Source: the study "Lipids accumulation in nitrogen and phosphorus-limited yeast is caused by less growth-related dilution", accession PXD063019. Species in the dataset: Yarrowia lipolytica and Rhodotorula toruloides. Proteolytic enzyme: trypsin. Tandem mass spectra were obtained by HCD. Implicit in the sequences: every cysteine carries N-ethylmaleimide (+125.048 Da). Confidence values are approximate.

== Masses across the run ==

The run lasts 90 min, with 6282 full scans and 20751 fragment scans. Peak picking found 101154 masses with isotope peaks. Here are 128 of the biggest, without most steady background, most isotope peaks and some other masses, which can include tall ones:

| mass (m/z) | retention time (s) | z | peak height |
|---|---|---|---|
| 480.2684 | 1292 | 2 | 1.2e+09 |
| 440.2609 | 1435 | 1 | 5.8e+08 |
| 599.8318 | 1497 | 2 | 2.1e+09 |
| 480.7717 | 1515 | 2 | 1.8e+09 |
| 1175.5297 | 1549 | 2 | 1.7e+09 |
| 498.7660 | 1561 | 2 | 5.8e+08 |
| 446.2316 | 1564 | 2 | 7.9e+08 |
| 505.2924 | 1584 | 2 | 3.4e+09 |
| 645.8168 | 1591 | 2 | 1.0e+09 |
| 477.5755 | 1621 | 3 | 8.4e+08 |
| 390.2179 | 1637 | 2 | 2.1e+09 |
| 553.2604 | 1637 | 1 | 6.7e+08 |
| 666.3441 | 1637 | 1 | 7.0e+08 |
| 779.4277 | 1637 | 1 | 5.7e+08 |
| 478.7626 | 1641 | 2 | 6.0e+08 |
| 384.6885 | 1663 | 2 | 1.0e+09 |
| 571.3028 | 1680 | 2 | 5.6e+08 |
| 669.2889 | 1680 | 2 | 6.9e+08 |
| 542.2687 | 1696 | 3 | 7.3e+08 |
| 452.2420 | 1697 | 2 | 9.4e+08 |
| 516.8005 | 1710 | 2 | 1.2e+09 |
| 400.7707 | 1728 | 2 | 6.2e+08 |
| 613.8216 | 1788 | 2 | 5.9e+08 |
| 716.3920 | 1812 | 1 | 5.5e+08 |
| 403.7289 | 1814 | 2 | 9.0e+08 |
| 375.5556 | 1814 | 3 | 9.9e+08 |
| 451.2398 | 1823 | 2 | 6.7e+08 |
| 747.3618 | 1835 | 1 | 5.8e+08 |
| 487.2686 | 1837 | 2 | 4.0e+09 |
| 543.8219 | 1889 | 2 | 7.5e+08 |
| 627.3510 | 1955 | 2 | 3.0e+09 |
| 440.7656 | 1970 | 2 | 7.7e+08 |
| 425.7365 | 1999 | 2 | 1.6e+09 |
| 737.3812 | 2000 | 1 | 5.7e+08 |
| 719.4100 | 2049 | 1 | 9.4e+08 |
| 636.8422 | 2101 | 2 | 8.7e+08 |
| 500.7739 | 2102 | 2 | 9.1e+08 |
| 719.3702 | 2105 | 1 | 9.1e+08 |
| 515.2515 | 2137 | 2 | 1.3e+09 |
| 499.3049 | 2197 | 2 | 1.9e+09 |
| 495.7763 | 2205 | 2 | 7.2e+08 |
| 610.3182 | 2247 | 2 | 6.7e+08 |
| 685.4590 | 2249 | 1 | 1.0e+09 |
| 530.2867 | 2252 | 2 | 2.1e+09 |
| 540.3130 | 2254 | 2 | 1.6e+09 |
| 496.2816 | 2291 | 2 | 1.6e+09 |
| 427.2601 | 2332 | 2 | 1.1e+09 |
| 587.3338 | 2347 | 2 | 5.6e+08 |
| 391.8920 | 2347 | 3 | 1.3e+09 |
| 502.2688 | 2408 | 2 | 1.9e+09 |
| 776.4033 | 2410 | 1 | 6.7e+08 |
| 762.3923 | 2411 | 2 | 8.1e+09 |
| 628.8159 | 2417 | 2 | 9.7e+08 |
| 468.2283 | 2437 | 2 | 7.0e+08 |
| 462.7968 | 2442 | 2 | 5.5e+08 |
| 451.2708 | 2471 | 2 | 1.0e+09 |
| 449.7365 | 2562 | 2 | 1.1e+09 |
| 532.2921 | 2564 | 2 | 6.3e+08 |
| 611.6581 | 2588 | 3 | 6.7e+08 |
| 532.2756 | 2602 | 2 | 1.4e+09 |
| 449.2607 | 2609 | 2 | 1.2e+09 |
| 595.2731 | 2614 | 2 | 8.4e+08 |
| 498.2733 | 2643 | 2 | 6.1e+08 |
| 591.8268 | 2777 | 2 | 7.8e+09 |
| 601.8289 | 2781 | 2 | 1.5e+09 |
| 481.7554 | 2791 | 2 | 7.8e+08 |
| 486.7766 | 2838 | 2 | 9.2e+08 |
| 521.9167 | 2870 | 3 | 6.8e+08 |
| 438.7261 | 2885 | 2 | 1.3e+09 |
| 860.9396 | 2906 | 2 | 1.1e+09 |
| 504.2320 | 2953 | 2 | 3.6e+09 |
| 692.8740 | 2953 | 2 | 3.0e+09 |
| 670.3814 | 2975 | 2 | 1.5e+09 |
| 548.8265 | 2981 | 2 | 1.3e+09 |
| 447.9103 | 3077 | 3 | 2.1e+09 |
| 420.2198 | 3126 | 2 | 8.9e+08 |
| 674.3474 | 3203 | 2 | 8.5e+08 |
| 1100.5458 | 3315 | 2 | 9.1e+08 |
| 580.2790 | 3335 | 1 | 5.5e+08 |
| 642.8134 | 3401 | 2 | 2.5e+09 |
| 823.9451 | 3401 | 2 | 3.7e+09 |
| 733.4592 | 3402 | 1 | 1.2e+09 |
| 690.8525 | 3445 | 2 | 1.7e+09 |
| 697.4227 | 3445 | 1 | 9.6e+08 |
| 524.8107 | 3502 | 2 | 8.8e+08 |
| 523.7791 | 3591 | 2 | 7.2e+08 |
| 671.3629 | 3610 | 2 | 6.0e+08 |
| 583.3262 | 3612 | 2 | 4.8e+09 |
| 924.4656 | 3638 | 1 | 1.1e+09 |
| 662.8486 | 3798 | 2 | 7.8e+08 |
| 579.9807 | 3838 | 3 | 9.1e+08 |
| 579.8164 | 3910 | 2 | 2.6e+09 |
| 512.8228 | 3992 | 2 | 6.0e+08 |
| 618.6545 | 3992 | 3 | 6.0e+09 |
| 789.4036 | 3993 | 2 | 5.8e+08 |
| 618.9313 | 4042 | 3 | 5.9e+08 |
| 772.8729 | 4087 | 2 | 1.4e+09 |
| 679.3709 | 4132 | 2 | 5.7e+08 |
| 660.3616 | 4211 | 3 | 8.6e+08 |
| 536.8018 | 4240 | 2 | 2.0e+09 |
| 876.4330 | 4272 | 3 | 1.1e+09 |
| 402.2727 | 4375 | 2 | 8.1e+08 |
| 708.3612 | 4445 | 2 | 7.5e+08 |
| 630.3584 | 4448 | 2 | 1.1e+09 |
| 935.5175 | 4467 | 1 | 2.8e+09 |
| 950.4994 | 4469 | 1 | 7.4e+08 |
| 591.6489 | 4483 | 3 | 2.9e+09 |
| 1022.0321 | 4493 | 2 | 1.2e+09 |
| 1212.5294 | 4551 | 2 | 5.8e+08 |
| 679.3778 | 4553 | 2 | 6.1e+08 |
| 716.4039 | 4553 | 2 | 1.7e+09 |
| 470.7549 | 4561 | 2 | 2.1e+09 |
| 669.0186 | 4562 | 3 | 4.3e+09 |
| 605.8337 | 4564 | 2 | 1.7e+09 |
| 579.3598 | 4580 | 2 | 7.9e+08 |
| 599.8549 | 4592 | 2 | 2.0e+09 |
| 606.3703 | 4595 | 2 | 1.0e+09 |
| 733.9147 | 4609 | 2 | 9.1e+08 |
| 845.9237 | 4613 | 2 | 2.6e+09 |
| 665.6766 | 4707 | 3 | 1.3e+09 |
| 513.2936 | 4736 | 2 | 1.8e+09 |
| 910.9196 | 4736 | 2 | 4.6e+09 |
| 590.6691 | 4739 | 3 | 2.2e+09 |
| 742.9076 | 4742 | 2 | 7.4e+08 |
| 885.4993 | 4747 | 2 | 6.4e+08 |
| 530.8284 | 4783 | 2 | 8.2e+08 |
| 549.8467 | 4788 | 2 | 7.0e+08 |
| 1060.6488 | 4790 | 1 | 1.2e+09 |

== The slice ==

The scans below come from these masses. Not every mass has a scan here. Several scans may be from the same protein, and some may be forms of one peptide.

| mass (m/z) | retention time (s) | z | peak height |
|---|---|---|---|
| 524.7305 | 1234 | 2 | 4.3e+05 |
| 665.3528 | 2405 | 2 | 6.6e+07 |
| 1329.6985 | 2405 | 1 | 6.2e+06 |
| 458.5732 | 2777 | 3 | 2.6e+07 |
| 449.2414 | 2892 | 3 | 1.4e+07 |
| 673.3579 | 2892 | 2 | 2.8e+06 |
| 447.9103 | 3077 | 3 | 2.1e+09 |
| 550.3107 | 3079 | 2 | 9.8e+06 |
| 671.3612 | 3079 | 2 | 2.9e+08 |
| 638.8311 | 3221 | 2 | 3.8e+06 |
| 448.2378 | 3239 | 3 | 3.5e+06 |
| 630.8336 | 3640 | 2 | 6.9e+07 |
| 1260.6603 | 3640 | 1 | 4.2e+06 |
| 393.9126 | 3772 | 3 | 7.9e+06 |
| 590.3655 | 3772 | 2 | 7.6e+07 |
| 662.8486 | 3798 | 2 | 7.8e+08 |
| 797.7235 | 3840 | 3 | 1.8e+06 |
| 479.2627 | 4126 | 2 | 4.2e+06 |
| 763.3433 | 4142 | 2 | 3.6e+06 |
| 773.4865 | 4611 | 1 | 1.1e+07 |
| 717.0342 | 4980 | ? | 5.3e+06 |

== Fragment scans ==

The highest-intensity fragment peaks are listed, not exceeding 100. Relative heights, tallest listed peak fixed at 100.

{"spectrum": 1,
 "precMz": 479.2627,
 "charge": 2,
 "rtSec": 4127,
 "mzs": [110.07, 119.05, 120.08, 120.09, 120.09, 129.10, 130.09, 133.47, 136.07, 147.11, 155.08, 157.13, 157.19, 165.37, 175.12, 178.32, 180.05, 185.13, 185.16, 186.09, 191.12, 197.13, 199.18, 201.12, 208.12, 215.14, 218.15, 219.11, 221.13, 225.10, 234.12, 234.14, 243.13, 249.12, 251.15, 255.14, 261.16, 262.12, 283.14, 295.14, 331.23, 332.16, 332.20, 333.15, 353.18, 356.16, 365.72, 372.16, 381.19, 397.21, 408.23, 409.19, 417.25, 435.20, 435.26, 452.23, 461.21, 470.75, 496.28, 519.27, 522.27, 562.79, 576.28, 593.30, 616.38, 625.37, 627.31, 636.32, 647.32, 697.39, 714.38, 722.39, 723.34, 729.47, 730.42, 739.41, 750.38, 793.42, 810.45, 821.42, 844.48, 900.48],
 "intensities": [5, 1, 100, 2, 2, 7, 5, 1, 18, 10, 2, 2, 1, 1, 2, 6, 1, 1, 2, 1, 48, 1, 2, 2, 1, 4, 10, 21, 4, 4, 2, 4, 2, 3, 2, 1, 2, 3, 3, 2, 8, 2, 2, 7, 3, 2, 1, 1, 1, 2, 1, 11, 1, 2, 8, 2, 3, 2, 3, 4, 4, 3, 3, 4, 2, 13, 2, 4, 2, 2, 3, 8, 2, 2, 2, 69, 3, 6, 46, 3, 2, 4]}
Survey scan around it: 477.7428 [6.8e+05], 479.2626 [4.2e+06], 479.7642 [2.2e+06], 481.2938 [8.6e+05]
Matches:
#1 FANFFLAK | 99%
Protein: HECT-type E3 ubiquitin transferase (FGENESH: predicted gene_14.63, A0A0K3CPM7)
Identified fragments:
120.08 immonium F
739.41 y6
191.12 a2
810.45 y7
219.11 b2
625.37 y5
409.19 internal-NFF
147.11 y1
218.15 y2
331.23 y3
722.39 y6-NH3
129.10 y1-H2O
333.15 b3
793.42 y7-NH3
130.09 y1-NH3
522.27 internal-NFFL
262.12 internal-NF
397.21 y7-NH3++
470.75 parent-NH3++
234.12 internal-NF-CO
295.14 internal-FF
261.16 internal-FL
201.12 y2-NH3
723.34 b6-NH3
332.20 internal-FLA
157.13 internal-LA-CO
408.23 internal-FFL
185.13 internal-LA
186.09 internal-AN

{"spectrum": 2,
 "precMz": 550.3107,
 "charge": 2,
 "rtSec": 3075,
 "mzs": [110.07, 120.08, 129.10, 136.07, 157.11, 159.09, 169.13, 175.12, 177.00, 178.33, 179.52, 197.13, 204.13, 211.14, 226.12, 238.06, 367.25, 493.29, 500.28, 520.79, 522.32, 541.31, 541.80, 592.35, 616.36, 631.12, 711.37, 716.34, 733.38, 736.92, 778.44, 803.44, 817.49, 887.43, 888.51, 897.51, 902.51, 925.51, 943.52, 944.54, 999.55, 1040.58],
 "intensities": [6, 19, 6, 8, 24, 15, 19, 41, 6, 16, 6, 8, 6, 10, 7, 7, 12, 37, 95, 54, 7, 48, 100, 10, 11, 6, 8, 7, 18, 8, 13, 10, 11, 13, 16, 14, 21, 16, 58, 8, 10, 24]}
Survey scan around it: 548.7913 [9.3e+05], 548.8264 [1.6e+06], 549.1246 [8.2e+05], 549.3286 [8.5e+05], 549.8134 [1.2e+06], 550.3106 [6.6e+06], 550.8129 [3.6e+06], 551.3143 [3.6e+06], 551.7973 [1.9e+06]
Matches:
#1 RPIPQWFR | 95%
Protein: Large ribosomal subunit protein eL39 (AAT19DRAFT_13551, A0A2T0ABY9)
Identified fragments:
541.80 parent-NH3++
943.52 y7
541.31 parent-H2O++
175.12 y1
157.11 y1-H2O
120.08 immonium F
733.38 y5
925.51 b7
159.09 immonium W
897.51 a7
778.44 b6
367.25 b3
211.14 internal-PI
592.35 b5
226.12 internal-PQ

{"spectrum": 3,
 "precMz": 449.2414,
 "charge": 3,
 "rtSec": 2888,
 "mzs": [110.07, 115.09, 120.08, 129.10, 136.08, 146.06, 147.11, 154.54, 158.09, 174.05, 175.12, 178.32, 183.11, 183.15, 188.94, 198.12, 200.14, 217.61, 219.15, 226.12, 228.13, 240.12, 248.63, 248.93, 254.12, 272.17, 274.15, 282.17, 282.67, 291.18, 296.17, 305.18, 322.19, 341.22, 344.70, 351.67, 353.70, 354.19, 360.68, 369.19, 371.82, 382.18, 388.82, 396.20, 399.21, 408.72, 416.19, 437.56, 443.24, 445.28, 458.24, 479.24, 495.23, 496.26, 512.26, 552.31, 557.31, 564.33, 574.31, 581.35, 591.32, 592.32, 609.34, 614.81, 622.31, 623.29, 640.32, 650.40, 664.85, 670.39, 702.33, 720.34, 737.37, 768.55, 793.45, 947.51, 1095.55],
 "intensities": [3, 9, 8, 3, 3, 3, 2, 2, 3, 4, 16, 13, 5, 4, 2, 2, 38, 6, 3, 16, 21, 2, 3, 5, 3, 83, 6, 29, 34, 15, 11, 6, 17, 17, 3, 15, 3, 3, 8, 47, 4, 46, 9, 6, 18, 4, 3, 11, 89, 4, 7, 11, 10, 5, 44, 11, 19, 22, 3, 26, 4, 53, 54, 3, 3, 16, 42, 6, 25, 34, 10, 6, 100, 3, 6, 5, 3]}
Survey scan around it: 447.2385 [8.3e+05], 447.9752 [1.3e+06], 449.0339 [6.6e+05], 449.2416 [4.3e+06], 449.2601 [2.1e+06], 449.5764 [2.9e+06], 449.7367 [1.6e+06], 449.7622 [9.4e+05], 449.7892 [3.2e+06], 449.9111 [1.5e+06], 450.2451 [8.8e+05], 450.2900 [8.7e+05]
Matches:
#1 QNRPIPQW[Trp->Kynurenin]FR | 90%
Protein: Large ribosomal subunit protein eL39 (AAT19DRAFT_13551, A0A2T0ABY9)
Identified fragments:
737.37 y5
443.24 parent-H2O+++
609.34 b5
592.32 b5-NH3
369.19 y5++
382.18 b3-NH3
512.26 y3
640.32 y4
581.35 a5
399.21 b3
322.19 y2
623.29 y4-NH3
175.12 y1
226.12 internal-PQ
296.17 b5-H2O++
552.31 y8++
479.24 b4-NH3
495.23 y3-NH3
360.68 y5-NH3++
120.08 immonium F
720.34 y5-NH3
305.18 b5++
496.26 b4
947.51 y7
408.72 b7-H2O++
416.19 internal-PQW[Trp->Kynurenin]
344.70 b6-H2O++
622.31 y4-H2O
353.70 b6++
158.09 y1-NH3
248.63 b4++
240.12 b4-NH3++
198.12 internal-PQ-CO

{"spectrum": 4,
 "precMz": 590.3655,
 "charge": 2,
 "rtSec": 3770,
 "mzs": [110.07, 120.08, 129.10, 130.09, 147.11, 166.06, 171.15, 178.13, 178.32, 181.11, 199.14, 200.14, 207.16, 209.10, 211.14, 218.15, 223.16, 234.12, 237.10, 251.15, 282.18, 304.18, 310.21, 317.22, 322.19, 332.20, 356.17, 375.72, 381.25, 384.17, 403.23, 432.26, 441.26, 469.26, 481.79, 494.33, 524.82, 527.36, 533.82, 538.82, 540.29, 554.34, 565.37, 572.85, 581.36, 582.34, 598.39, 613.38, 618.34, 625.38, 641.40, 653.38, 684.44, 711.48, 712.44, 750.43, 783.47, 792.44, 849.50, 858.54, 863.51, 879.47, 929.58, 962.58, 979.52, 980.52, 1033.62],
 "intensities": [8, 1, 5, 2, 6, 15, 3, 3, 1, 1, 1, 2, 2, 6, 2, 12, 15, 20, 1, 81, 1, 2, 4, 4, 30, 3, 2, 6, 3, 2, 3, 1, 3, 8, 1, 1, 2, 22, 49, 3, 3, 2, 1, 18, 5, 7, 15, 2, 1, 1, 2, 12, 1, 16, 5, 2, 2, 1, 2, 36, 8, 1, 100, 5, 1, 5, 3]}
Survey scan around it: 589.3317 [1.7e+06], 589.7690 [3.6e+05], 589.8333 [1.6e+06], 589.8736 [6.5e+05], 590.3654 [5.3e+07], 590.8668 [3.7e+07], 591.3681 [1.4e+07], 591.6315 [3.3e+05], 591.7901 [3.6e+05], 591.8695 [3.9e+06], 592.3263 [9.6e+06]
Matches:
#1 LHAFLAPLVAK | 99%
Protein: Delta-aminolevulinic acid dehydratase (FGENESH: predicted gene_3.570, A0A0K3CBJ4)
Identified fragments:
929.58 y9
251.15 b2
533.82 y10++
858.54 y8
322.19 b3
527.36 y5
711.48 y7
598.39 y6
223.16 a2
218.15 y2
653.38 b6
110.07 immonium H
469.26 b4
863.51 b8
582.34 b5
209.10 internal-HA
147.11 y1
375.72 b7++
962.58 b9
581.36 parent-H2O++
129.10 y1-H2O
317.22 y3
310.21 internal-PLV
381.25 internal-APLV
1033.62 b10
441.26 a4
403.23 internal-AFLA
332.20 internal-AFL
750.43 b7
211.14 internal-PL
554.34 a5
200.14 y2-H2O
304.18 b3-H2O
130.09 y1-NH3
356.17 internal-HAF
625.38 a6
120.08 immonium F
432.26 b8++
181.11 internal-HA-CO
282.18 internal-LAP
481.79 b9++

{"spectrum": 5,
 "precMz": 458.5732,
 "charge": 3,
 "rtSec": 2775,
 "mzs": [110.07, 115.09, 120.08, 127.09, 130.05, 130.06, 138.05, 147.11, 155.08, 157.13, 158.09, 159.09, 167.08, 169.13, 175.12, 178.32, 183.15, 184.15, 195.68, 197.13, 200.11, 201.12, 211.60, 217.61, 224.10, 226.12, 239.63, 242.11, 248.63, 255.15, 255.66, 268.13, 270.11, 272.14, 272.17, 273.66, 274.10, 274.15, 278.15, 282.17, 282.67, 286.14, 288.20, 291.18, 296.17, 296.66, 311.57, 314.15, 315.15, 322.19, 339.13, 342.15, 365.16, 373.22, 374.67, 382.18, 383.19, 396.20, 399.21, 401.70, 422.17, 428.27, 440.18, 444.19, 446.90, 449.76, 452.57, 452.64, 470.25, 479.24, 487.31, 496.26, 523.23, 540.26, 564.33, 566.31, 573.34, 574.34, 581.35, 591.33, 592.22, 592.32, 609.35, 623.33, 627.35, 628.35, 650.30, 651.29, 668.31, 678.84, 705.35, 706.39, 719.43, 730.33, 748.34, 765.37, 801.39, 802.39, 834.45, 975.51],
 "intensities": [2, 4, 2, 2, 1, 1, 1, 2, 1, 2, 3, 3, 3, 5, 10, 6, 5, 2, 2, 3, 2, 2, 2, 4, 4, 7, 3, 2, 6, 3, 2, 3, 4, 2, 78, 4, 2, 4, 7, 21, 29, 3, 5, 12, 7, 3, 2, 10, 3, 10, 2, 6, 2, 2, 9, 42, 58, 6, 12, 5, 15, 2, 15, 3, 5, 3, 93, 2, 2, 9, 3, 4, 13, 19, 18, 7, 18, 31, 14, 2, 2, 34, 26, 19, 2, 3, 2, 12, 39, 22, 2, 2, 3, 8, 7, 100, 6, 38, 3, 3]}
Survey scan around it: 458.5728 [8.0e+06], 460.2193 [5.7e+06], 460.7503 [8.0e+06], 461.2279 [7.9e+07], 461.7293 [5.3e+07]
Against scan 3, the neutral mass is about 28.00 Da heavier. Recurring here: that scan's b3, b4, b4++, b5, y1 and y2. Shifted by that mass, divided by the ion's charge: that scan's y3 to 540.26, y4 to 668.31, y5 to 765.37, y5++ to 383.19, y7 to 975.51.
Matches:
#1 QNRPIPQW[Dioxidation]FR | 90%
Protein: Large ribosomal subunit protein eL39 (AAT19DRAFT_13551, A0A2T0ABY9)
Identified fragments:
765.37 y5
452.57 parent-H2O+++
383.19 y5++
382.18 b3-NH3
668.31 y4
592.32 b5-NH3
609.35 b5
540.26 y3
623.33 y9++
581.35 a5
523.23 y3-NH3
399.21 b3
651.29 y4-NH3
322.19 y2
175.12 y1
479.24 b4-NH3
374.67 y5-NH3++
296.17 b5-H2O++
566.31 y8++
226.12 internal-PQ
748.34 y5-NH3
801.39 internal-PIPQW[Dioxidation]F
248.63 b4++
496.26 b4
296.66 b5-NH3++
975.51 y7
158.09 y1-NH3
834.45 b7
239.63 b4-H2O++
159.09 immonium W
706.39 b6
200.11 b3++
591.33 b5-H2O
650.30 y4-H2O
120.08 immonium F

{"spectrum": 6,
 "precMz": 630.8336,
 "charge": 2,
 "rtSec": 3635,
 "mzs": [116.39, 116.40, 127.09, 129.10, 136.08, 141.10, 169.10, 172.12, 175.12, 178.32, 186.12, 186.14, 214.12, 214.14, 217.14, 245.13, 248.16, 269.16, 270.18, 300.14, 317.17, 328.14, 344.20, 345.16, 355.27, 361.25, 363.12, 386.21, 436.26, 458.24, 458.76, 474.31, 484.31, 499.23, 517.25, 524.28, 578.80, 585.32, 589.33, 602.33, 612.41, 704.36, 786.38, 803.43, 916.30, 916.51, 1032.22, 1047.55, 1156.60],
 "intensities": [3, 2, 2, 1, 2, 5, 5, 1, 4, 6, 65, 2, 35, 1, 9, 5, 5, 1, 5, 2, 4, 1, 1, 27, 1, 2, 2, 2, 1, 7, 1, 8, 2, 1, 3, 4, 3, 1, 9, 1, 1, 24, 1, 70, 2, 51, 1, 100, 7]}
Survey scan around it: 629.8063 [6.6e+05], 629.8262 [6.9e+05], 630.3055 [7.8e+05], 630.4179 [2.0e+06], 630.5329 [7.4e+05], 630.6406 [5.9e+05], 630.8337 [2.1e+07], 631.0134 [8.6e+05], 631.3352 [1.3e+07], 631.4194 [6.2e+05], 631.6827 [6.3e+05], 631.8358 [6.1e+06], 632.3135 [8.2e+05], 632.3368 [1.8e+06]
Matches:
#1 NVMIVDDSIVR | 99%
Protein: Amidophosphoribosyltransferase (RHTO0S_07e06106g, A0A061AZL1)
Identified fragments:
1047.55 y9
803.43 y7
186.12 a2
916.51 y8
214.12 b2
345.16 b3
704.36 y6
217.14 internal-MI-CO
589.33 y5
474.31 y4
458.24 b4
245.13 internal-MI
175.12 y1
524.28 y9++
317.17 a3
328.14 b3-NH3
344.20 internal-VMI
458.76 y8++

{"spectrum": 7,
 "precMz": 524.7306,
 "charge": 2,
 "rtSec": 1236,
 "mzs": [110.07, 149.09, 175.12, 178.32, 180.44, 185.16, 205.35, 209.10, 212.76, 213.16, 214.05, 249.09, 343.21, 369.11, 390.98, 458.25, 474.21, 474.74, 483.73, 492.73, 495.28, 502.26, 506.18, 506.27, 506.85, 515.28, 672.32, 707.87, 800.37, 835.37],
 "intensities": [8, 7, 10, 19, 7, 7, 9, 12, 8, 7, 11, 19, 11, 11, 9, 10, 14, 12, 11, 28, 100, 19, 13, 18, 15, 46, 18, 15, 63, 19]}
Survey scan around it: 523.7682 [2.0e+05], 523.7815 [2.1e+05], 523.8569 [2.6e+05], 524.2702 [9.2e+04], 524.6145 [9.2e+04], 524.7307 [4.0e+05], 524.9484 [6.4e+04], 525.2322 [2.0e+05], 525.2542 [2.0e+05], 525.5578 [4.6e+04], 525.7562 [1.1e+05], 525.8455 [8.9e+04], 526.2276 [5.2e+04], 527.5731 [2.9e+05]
Matches:
#1 TM[Oxidation]QCTPAR | 99%
Protein: Amidophosphoribosyltransferase (RHTO0S_07e06106g, A0A061AZL1)
Identified fragments:
800.37 y6
492.73 parent-CH4SO++
249.09 b2
672.32 y5
474.21 y7++
343.21 y3
175.12 y1

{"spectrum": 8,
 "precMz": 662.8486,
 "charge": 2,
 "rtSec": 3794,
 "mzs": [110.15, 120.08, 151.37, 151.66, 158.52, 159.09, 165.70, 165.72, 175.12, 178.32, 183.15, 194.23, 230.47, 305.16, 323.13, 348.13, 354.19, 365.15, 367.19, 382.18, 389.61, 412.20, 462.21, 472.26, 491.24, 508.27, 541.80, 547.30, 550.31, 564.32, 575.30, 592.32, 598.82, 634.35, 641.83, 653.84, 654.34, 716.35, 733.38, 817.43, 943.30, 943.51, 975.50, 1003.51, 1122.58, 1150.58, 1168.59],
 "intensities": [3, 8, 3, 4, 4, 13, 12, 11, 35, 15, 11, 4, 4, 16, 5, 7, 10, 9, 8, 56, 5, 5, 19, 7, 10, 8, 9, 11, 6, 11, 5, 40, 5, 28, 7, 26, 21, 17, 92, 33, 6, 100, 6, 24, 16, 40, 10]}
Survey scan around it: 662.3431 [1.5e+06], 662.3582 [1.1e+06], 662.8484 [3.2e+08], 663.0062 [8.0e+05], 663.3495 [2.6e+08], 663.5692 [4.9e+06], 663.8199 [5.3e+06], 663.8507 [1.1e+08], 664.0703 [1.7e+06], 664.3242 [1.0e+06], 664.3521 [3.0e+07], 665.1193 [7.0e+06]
Against scan 2, the neutral mass is about 225.08 Da heavier. Shared peaks include scan 2's y1, y5 and y7. Moved by the same mass: that scan's b3 to 592.32 (b5 here), b5 to 817.43 (b7 here), b6 to 1003.51 (b8 here), b7 to 1150.58 (b9 here).
Matches:
#1 [Gln->pyro-Glu]-QNRPIPQWFR | 99%
Protein: Large ribosomal subunit protein eL39 (AAT19DRAFT_13551, A0A2T0ABY9)
Identified fragments:
943.51 y7
733.38 y5
382.18 b3
592.32 b5
1150.58 b9
175.12 y1
817.43 b7
653.84 parent-H2O++
1003.51 b8
654.34 parent-NH3++
462.21 b4-NH3
716.35 y5-NH3
1122.58 a9
305.16 y2-NH3
159.09 immonium W
564.32 a5
491.24 y3-NH3
354.19 a3
541.80 y8-NH3++
365.15 b3-NH3
508.27 y3
120.08 immonium F
472.26 y7++
550.31 y8++
598.82 y9-NH3++
412.20 internal-PQW

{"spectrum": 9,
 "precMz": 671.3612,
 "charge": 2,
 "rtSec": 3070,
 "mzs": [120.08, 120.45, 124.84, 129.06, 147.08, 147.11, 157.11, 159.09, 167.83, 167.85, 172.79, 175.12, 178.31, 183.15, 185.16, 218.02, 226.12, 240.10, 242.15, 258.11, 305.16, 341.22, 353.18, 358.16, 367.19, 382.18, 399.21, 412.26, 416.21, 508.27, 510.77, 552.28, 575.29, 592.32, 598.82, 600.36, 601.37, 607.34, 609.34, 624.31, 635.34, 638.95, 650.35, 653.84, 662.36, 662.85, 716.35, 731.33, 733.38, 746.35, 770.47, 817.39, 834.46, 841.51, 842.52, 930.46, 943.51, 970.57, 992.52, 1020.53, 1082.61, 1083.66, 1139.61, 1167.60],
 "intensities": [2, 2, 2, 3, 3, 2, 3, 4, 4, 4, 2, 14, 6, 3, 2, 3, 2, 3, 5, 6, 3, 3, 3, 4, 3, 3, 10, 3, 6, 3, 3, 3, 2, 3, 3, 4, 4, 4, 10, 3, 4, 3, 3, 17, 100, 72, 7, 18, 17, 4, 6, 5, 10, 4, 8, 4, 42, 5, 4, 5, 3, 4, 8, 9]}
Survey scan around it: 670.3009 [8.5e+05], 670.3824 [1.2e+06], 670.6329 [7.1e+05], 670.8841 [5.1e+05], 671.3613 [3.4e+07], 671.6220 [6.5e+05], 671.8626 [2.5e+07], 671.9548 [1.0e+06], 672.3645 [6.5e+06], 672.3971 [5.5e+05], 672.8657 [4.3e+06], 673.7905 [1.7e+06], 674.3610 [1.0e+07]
Relative to scan 3, the neutral mass is about 3.99 Da lighter. Shared peaks include scan 3's b3, b5 and y1. Moved by the same mass, divided by the ion's charge: that scan's y3 to 508.27, y5 to 733.38, y5++ to 367.19, y7 to 943.51.
Matches:
#1 QNRPIPQWFR | 99%
Protein: Large ribosomal subunit protein eL39 (AAT19DRAFT_13551, A0A2T0ABY9)
Identified fragments:
662.36 parent-H2O++
662.85 parent-NH3++
943.51 y7
733.38 y5
175.12 y1
834.46 b7
399.21 b3
609.34 b5
1167.60 b9
1139.61 a9
716.35 y5-NH3
1020.53 b8
607.34 y9++
159.09 immonium W
508.27 y3
382.18 b3-NH3
305.16 y2-NH3
592.32 b5-NH3
510.77 b8++
598.82 y9-NH3++
157.11 y1-H2O
367.19 y5++
575.29 b9-H2O++
226.12 internal-PQ
120.08 immonium F

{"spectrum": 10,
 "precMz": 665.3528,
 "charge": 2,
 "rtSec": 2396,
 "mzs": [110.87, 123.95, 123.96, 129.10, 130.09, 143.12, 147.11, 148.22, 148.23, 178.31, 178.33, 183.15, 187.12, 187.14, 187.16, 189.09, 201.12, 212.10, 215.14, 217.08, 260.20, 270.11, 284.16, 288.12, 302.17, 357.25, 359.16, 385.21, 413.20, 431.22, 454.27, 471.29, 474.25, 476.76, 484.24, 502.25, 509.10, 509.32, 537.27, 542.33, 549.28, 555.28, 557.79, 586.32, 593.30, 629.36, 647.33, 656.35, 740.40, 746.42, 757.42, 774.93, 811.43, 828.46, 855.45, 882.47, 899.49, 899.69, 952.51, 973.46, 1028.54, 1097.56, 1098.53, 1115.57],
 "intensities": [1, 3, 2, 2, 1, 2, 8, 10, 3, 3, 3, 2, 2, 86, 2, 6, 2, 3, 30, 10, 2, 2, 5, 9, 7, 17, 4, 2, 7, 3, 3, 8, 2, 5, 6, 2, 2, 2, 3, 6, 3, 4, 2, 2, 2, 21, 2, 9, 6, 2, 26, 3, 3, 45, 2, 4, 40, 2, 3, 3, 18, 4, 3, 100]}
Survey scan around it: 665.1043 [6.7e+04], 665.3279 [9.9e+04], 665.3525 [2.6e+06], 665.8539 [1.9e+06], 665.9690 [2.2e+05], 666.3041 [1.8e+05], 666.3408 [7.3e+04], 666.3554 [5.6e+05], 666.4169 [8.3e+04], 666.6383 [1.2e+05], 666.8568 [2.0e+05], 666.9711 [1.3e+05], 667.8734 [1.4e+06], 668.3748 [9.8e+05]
Matches:
#1 TLSEAAQSANPIK | 99%
Protein: histidinol-phosphate transaminase (FGENESH: predicted gene_3.420, A0A0K3CB42)
Identified fragments:
1115.57 y11
187.14 a2
828.46 y8
899.49 y9
215.14 b2
757.42 y7
629.36 y6
1028.54 y10
357.25 y3
217.08 internal-SE
656.35 parent-H2O++
288.12 internal-SEA
147.11 y1
471.29 y4
413.20 b4-H2O
302.17 b3
484.24 b5-H2O
189.09 internal-SE-CO
740.40 y7-NH3
542.33 y5
284.16 b3-H2O
555.28 b6-H2O
359.16 internal-SEAA
1097.56 y11-H2O
882.47 y9-NH3
431.22 b4
549.28 y11-H2O++
212.10 internal-NP
973.46 b10
454.27 y4-NH3
811.43 y8-NH3
1098.53 y11-NH3
270.11 internal-SEA-H2O
502.25 b5
129.10 y1-H2O
201.12 internal-LS
260.20 y2
130.09 y1-NH3

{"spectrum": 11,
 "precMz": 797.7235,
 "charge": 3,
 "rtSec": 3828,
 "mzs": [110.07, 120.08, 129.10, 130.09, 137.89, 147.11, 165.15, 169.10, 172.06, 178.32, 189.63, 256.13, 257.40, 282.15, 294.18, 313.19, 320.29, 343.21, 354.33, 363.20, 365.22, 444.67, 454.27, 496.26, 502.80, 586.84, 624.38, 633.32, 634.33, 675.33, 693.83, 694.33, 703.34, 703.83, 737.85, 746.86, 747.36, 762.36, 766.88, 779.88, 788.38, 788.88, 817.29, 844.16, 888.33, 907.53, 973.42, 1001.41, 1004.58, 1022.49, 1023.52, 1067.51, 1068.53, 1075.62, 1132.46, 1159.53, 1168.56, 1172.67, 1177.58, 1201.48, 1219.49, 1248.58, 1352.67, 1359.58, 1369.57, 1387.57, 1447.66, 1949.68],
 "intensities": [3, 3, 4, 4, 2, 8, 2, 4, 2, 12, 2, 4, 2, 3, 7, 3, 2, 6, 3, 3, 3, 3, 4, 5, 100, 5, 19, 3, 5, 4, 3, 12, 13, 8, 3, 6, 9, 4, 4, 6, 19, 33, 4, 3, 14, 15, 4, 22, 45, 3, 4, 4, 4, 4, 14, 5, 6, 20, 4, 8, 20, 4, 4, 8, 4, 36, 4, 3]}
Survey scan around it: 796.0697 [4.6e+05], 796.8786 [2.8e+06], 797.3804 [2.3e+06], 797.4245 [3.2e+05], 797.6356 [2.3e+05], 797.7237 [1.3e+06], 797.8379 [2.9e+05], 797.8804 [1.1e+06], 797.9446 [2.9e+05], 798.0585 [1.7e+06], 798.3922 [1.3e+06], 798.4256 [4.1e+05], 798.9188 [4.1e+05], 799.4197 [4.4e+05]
Matches:
#1 ERDDEGDAIMSPAPPSVPAIPAR | 90%
Protein: HECT-type E3 ubiquitin transferase (FGENESH: predicted gene_14.63, A0A0K3CPM7)
Identified fragments:
502.80 y10++
1004.58 y10
1387.57 b13
1001.41 b9
1219.49 b11
1172.67 y12
624.38 y6
907.53 y9
1132.46 b10
888.33 b8
1359.58 a13
1201.48 b11-H2O
343.21 y3
586.84 y12++
256.13 internal-SPA
973.42 a9
454.27 y9++
169.10 internal-PA
1369.57 b13-H2O
1075.62 y11
817.29 b7
363.20 internal-PAPP
444.67 b8++

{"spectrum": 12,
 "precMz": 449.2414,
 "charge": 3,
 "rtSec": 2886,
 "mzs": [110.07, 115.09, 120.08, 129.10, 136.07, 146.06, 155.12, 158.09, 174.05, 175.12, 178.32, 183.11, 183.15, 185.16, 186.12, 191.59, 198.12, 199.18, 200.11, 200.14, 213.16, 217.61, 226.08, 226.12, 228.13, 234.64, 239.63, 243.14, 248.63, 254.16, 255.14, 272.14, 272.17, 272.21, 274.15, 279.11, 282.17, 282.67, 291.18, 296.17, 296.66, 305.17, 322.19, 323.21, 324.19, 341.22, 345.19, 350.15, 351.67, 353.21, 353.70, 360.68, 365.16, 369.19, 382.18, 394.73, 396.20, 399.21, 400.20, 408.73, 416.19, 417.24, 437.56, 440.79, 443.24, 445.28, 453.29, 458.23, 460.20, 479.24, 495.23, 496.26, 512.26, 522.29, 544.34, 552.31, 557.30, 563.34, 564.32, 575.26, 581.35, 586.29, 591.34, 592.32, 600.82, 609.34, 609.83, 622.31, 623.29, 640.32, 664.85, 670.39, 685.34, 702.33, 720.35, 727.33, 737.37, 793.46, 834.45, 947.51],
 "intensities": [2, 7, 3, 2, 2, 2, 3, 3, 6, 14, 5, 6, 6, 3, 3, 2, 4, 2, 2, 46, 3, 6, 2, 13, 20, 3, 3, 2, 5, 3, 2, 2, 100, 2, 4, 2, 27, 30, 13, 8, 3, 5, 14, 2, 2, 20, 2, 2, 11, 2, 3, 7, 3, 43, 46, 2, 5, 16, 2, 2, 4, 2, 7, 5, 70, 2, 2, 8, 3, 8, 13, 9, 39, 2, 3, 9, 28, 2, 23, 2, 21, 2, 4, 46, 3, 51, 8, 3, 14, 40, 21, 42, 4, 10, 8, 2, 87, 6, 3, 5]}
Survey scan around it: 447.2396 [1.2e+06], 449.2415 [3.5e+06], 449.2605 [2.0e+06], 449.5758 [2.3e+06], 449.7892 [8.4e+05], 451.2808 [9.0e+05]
The same precursor as scan 3 and at about the same time. Recurring here: scan 3's y1, y2, y3, y4, y5, y5++, y7 and y8++.
Matches:
#1 QNRPIPQW[Trp->Kynurenin]FR | 90%
Protein: Large ribosomal subunit protein eL39 (AAT19DRAFT_13551, A0A2T0ABY9)
Identified fragments:
737.37 y5
443.24 parent-H2O+++
609.34 b5
592.32 b5-NH3
382.18 b3-NH3
369.19 y5++
640.32 y4
512.26 y3
581.35 a5
399.21 b3
322.19 y2
623.29 y4-NH3
175.12 y1
495.23 y3-NH3
226.12 internal-PQ
552.31 y8++
496.26 b4
296.17 b5-H2O++
720.35 y5-NH3
479.24 b4-NH3
360.68 y5-NH3++
248.63 b4++
947.51 y7
305.17 b5++
416.19 internal-PQW[Trp->Kynurenin]
591.34 b5-H2O
198.12 internal-PQ-CO
600.82 y9-NH3++
120.08 immonium F
622.31 y4-H2O
254.16 internal-RP
353.70 b6++
239.63 b4-H2O++
834.45 b7
296.66 b5-NH3++
158.09 y1-NH3
408.73 b7-H2O++
191.59 b3-NH3++
226.08 b2-NH3
345.19 b6-NH3++
200.11 b3++

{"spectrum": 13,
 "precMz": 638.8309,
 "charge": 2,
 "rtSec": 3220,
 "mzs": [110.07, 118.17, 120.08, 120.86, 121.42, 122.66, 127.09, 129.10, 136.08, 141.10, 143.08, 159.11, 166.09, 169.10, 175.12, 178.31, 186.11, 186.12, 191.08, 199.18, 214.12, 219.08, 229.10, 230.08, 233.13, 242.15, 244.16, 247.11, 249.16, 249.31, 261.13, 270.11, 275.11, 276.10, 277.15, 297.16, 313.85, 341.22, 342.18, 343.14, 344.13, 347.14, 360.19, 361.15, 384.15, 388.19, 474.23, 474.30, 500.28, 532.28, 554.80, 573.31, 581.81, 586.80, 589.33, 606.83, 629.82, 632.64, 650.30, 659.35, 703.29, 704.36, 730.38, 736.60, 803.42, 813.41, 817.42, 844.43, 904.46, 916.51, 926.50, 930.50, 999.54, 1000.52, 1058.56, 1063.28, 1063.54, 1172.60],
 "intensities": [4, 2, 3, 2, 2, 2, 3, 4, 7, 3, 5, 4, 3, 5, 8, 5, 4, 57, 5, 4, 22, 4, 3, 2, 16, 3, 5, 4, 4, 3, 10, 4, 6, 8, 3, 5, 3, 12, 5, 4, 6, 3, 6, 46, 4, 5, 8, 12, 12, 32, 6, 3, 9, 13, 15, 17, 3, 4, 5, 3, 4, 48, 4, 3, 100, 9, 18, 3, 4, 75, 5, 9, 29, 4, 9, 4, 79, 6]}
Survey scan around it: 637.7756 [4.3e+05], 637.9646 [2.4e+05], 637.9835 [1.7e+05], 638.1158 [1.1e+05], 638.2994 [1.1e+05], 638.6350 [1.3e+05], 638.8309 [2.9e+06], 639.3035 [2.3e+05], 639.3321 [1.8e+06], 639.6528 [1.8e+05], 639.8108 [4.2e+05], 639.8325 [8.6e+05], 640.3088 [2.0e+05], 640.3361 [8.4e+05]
Relative to scan 6, this peptide measures about 15.99 Da heavier. The peaks in common include that scan's b2, y1, y4, y5, y6, y7 and y8. Moved by the same mass, divided by the ion's charge: that scan's b3 to 361.15, b4 to 474.23, y9 to 1063.54, y9++ to 532.28.
Matches:
#1 NVM[Oxidation]IVDDSIVR | 99%
Protein: Amidophosphoribosyltransferase (RHTO0S_07e06106g, A0A061AZL1)
Identified fragments:
803.42 y7
1063.54 y9
916.51 y8
186.12 a2
704.36 y6
361.15 b3
532.28 y9++
999.54 y9-CH4SO
214.12 b2
606.83 parent-CH4SO++
233.13 internal-M[Oxidation]I-CO
589.33 y5
474.30 y4
500.28 y9-CH4SO++
261.13 internal-M[Oxidation]I
581.81 y10++
474.23 b4
175.12 y1
360.19 internal-VM[Oxidation]I
344.13 b3-NH3
297.16 b3-CH4SO
247.11 internal-VM[Oxidation]
343.14 b3-H2O
629.82 parent-H2O++
573.31 b5

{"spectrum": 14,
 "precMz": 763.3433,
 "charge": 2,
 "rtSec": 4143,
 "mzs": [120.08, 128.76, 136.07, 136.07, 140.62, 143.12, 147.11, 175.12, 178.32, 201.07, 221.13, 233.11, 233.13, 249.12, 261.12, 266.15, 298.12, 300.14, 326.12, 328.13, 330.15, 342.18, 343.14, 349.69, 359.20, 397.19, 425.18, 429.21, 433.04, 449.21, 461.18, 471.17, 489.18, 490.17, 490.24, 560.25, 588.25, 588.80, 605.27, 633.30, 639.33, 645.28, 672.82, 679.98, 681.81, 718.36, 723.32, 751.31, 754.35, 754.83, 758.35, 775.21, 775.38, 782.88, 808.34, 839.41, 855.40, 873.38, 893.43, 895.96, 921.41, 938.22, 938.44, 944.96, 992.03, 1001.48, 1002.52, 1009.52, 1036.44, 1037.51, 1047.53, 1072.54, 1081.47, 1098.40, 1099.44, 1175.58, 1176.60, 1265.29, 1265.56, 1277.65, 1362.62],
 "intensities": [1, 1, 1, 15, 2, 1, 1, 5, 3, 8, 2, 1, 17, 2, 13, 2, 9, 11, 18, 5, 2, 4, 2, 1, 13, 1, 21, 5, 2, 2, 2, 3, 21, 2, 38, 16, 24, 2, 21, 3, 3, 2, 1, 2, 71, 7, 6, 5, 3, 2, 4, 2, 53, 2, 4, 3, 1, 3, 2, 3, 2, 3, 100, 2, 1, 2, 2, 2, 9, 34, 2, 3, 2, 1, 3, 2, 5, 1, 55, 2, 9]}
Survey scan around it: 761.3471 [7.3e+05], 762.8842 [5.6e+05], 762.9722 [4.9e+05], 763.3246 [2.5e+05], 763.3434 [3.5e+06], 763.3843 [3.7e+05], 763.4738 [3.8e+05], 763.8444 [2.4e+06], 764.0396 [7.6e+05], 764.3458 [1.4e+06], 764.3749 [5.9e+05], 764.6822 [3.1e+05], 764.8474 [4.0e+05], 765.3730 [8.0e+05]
Matches:
#1 YPCVYGIDMPSR | 99%
Protein: Amidophosphoribosyltransferase (RHTO0S_07e06106g, A0A061AZL1)
Identified fragments:
938.44 y8
681.81 y11++
1265.56 y10
775.38 y7
490.24 y4
1037.51 y9
588.25 b4
489.18 b3
605.27 y5
425.18 internal-PCV
326.12 internal-PC
233.13 a2
560.25 a4
136.07 immonium Y
359.20 y3
261.12 b2
300.14 internal-CV-CO
298.12 internal-PC-CO
1362.62 y11
1036.44 b8
718.36 y6
723.32 a5
175.12 y1
328.13 internal-CV
751.31 b5
808.34 b6
758.35 y7-NH3
342.18 y3-NH3
471.17 b3-H2O
921.41 b7
449.21 internal-YGID
754.83 parent-NH3++
461.18 a3
893.43 a7

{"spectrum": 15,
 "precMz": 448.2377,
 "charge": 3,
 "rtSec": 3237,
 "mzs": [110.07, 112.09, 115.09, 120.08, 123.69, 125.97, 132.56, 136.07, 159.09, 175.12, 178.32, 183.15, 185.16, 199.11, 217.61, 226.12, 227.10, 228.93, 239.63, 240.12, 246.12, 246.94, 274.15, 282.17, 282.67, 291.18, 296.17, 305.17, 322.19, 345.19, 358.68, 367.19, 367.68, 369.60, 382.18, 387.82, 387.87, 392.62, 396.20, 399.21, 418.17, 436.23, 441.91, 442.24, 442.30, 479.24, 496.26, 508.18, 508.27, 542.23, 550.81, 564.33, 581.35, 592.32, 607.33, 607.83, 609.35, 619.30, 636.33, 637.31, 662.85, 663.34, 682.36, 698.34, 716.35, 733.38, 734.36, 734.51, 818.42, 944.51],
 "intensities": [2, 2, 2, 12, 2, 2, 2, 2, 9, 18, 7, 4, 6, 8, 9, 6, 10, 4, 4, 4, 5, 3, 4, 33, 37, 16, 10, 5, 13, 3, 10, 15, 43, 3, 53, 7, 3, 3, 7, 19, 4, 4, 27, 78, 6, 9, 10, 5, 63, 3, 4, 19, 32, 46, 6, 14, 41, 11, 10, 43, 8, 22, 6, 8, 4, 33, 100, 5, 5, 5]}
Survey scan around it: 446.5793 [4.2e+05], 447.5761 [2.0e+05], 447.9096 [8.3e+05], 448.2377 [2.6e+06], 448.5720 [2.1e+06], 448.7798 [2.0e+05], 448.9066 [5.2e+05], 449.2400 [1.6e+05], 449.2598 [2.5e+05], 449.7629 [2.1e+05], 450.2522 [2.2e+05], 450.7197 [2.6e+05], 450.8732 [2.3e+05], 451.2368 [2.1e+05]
Against scan 9, this peptide measures about 0.98 Da heavier. Shared peaks include that scan's b3, b5, y1 and y3. Moved by the same mass, divided by the ion's charge: that scan's y5 to 734.36, y5++ to 367.68, y7 to 944.51, y9++ to 607.83.
Matches:
#1 QNRPIPQ[Deamidated]WFR | 98%
Protein: Large ribosomal subunit protein eL39 (AAT19DRAFT_13551, A0A2T0ABY9)
Identified fragments:
734.36 y5
442.24 parent-H2O+++
508.27 y3
382.18 b3-NH3
592.32 b5-NH3
367.68 y5++
637.31 y4
609.35 b5
581.35 a5
399.21 b3
175.12 y1
607.83 y9++
322.19 y2
120.08 immonium F
619.30 y4-H2O
296.17 b5-H2O++
227.10 internal-PQ[Deamidated]
496.26 b4
479.24 b4-NH3
159.09 immonium W
199.11 internal-PQ[Deamidated]-CO
246.12 y3-NH3++
944.51 y7
305.17 b5++
818.42 b7-NH3
240.12 b4-NH3++
550.81 y8++
239.63 b4-H2O++
345.19 b6-NH3++
112.09 immonium R-NH3

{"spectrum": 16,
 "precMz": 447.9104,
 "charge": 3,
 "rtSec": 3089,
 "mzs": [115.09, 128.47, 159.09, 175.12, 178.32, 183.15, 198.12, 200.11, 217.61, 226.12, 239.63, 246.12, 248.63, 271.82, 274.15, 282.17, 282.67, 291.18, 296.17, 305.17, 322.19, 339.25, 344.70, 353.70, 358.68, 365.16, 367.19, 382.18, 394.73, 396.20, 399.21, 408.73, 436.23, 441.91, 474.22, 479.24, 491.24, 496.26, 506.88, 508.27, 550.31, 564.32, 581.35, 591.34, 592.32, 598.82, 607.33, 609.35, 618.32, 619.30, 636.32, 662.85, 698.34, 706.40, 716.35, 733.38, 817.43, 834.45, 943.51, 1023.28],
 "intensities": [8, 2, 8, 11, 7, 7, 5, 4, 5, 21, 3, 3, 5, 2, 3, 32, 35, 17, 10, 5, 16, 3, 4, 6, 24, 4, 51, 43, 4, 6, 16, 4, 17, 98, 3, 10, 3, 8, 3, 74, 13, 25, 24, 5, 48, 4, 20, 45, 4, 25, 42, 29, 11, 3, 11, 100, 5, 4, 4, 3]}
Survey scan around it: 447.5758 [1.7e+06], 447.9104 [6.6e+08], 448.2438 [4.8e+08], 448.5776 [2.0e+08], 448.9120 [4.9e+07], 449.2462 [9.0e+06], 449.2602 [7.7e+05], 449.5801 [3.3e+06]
The same neutral mass as scan 9, at another charge and at about the same time. The peaks in common include that scan's b5, b7, y1, y3, y5, y5++, y7 and y9++.
Matches:
#1 QNRPIPQWFR | 99%
Protein: Large ribosomal subunit protein eL39 (AAT19DRAFT_13551, A0A2T0ABY9)
Identified fragments:
733.38 y5
441.91 parent-H2O+++
508.27 y3
367.19 y5++
592.32 b5-NH3
609.35 b5
382.18 b3-NH3
636.32 y4
619.30 y4-NH3
581.35 a5
358.68 y5-NH3++
226.12 internal-PQ
607.33 y9++
399.21 b3
322.19 y2
550.31 y8++
175.12 y1
716.35 y5-NH3
296.17 b5-H2O++
479.24 b4-NH3
159.09 immonium W
496.26 b4
353.70 b6++
817.43 b7-NH3
305.17 b5++
198.12 internal-PQ-CO
591.34 b5-H2O
248.63 b4++
408.73 b7-H2O++
200.11 b3++
598.82 y9-NH3++
943.51 y7
834.45 b7
344.70 b6-H2O++
246.12 y3-NH3++
491.24 y3-NH3
706.40 b6
239.63 b4-H2O++

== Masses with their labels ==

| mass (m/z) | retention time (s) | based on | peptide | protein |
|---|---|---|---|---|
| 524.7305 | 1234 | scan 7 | TM[Oxidation]QCTPAR | Amidophosphoribosyltransferase (A0A061AZL1) |
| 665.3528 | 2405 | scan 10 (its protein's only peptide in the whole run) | TLSEAAQSANPIK | histidinol-phosphate transaminase (A0A0K3CB42) (rests on one peptide) |
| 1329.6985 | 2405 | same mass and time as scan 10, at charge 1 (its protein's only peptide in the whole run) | TLSEAAQSANPIK | histidinol-phosphate transaminase (A0A0K3CB42) (rests on one peptide) |
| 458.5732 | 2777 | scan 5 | QNRPIPQW[Dioxidation]FR | Large ribosomal subunit protein eL39 (A0A2T0ABY9) |
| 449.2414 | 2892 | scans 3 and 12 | QNRPIPQW[Trp->Kynurenin]FR | Large ribosomal subunit protein eL39 (A0A2T0ABY9) |
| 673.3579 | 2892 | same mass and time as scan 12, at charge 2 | QNRPIPQW[Trp->Kynurenin]FR | Large ribosomal subunit protein eL39 (A0A2T0ABY9) |
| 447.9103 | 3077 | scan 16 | QNRPIPQWFR | Large ribosomal subunit protein eL39 (A0A2T0ABY9) |
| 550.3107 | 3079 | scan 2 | RPIPQWFR | Large ribosomal subunit protein eL39 (A0A2T0ABY9) |
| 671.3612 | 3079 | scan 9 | QNRPIPQWFR | Large ribosomal subunit protein eL39 (A0A2T0ABY9) |
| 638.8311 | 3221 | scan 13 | NVM[Oxidation]IVDDSIVR | Amidophosphoribosyltransferase (A0A061AZL1) |
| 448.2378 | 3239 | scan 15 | QNRPIPQ[Deamidated]WFR | Large ribosomal subunit protein eL39 (A0A2T0ABY9) |
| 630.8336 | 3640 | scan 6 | NVMIVDDSIVR | Amidophosphoribosyltransferase (A0A061AZL1) |
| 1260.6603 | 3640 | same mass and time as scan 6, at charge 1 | NVMIVDDSIVR | Amidophosphoribosyltransferase (A0A061AZL1) |
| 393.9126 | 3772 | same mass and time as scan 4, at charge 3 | LHAFLAPLVAK | Delta-aminolevulinic acid dehydratase (A0A0K3CBJ4) |
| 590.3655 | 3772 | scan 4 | LHAFLAPLVAK | Delta-aminolevulinic acid dehydratase (A0A0K3CBJ4) |
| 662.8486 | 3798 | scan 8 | [Gln->pyro-Glu]-QNRPIPQWFR | Large ribosomal subunit protein eL39 (A0A2T0ABY9) |
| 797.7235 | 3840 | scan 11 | ERDDEGDAIMSPAPPSVPAIPAR | HECT-type E3 ubiquitin transferase (A0A0K3CPM7) |
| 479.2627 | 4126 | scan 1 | FANFFLAK | HECT-type E3 ubiquitin transferase (A0A0K3CPM7) |
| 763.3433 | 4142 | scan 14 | YPCVYGIDMPSR | Amidophosphoribosyltransferase (A0A061AZL1) |
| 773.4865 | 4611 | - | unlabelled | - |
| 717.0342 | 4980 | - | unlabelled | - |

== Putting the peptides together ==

- Scans 1 and 11: 2 peptides of HECT-type E3 ubiquitin transferase (FGENESH: predicted gene_14.63, A0A0K3CPM7). These scans cover residues 419-441 and 941-948 of its 1185 residues.
- Scans 2, 3, 5, 8, 9, 12, 15 and 16: 2 peptides of Large ribosomal subunit protein eL39 (AAT19DRAFT_13551, A0A2T0ABY9). These scans cover residues 19-28 of its 179 residues.
- Scans 6, 7, 13 and 14: 3 peptides of Amidophosphoribosyltransferase (RHTO0S_07e06106g, A0A061AZL1). These scans cover residues 244-251, 367-377 and 407-418 of its 566 residues.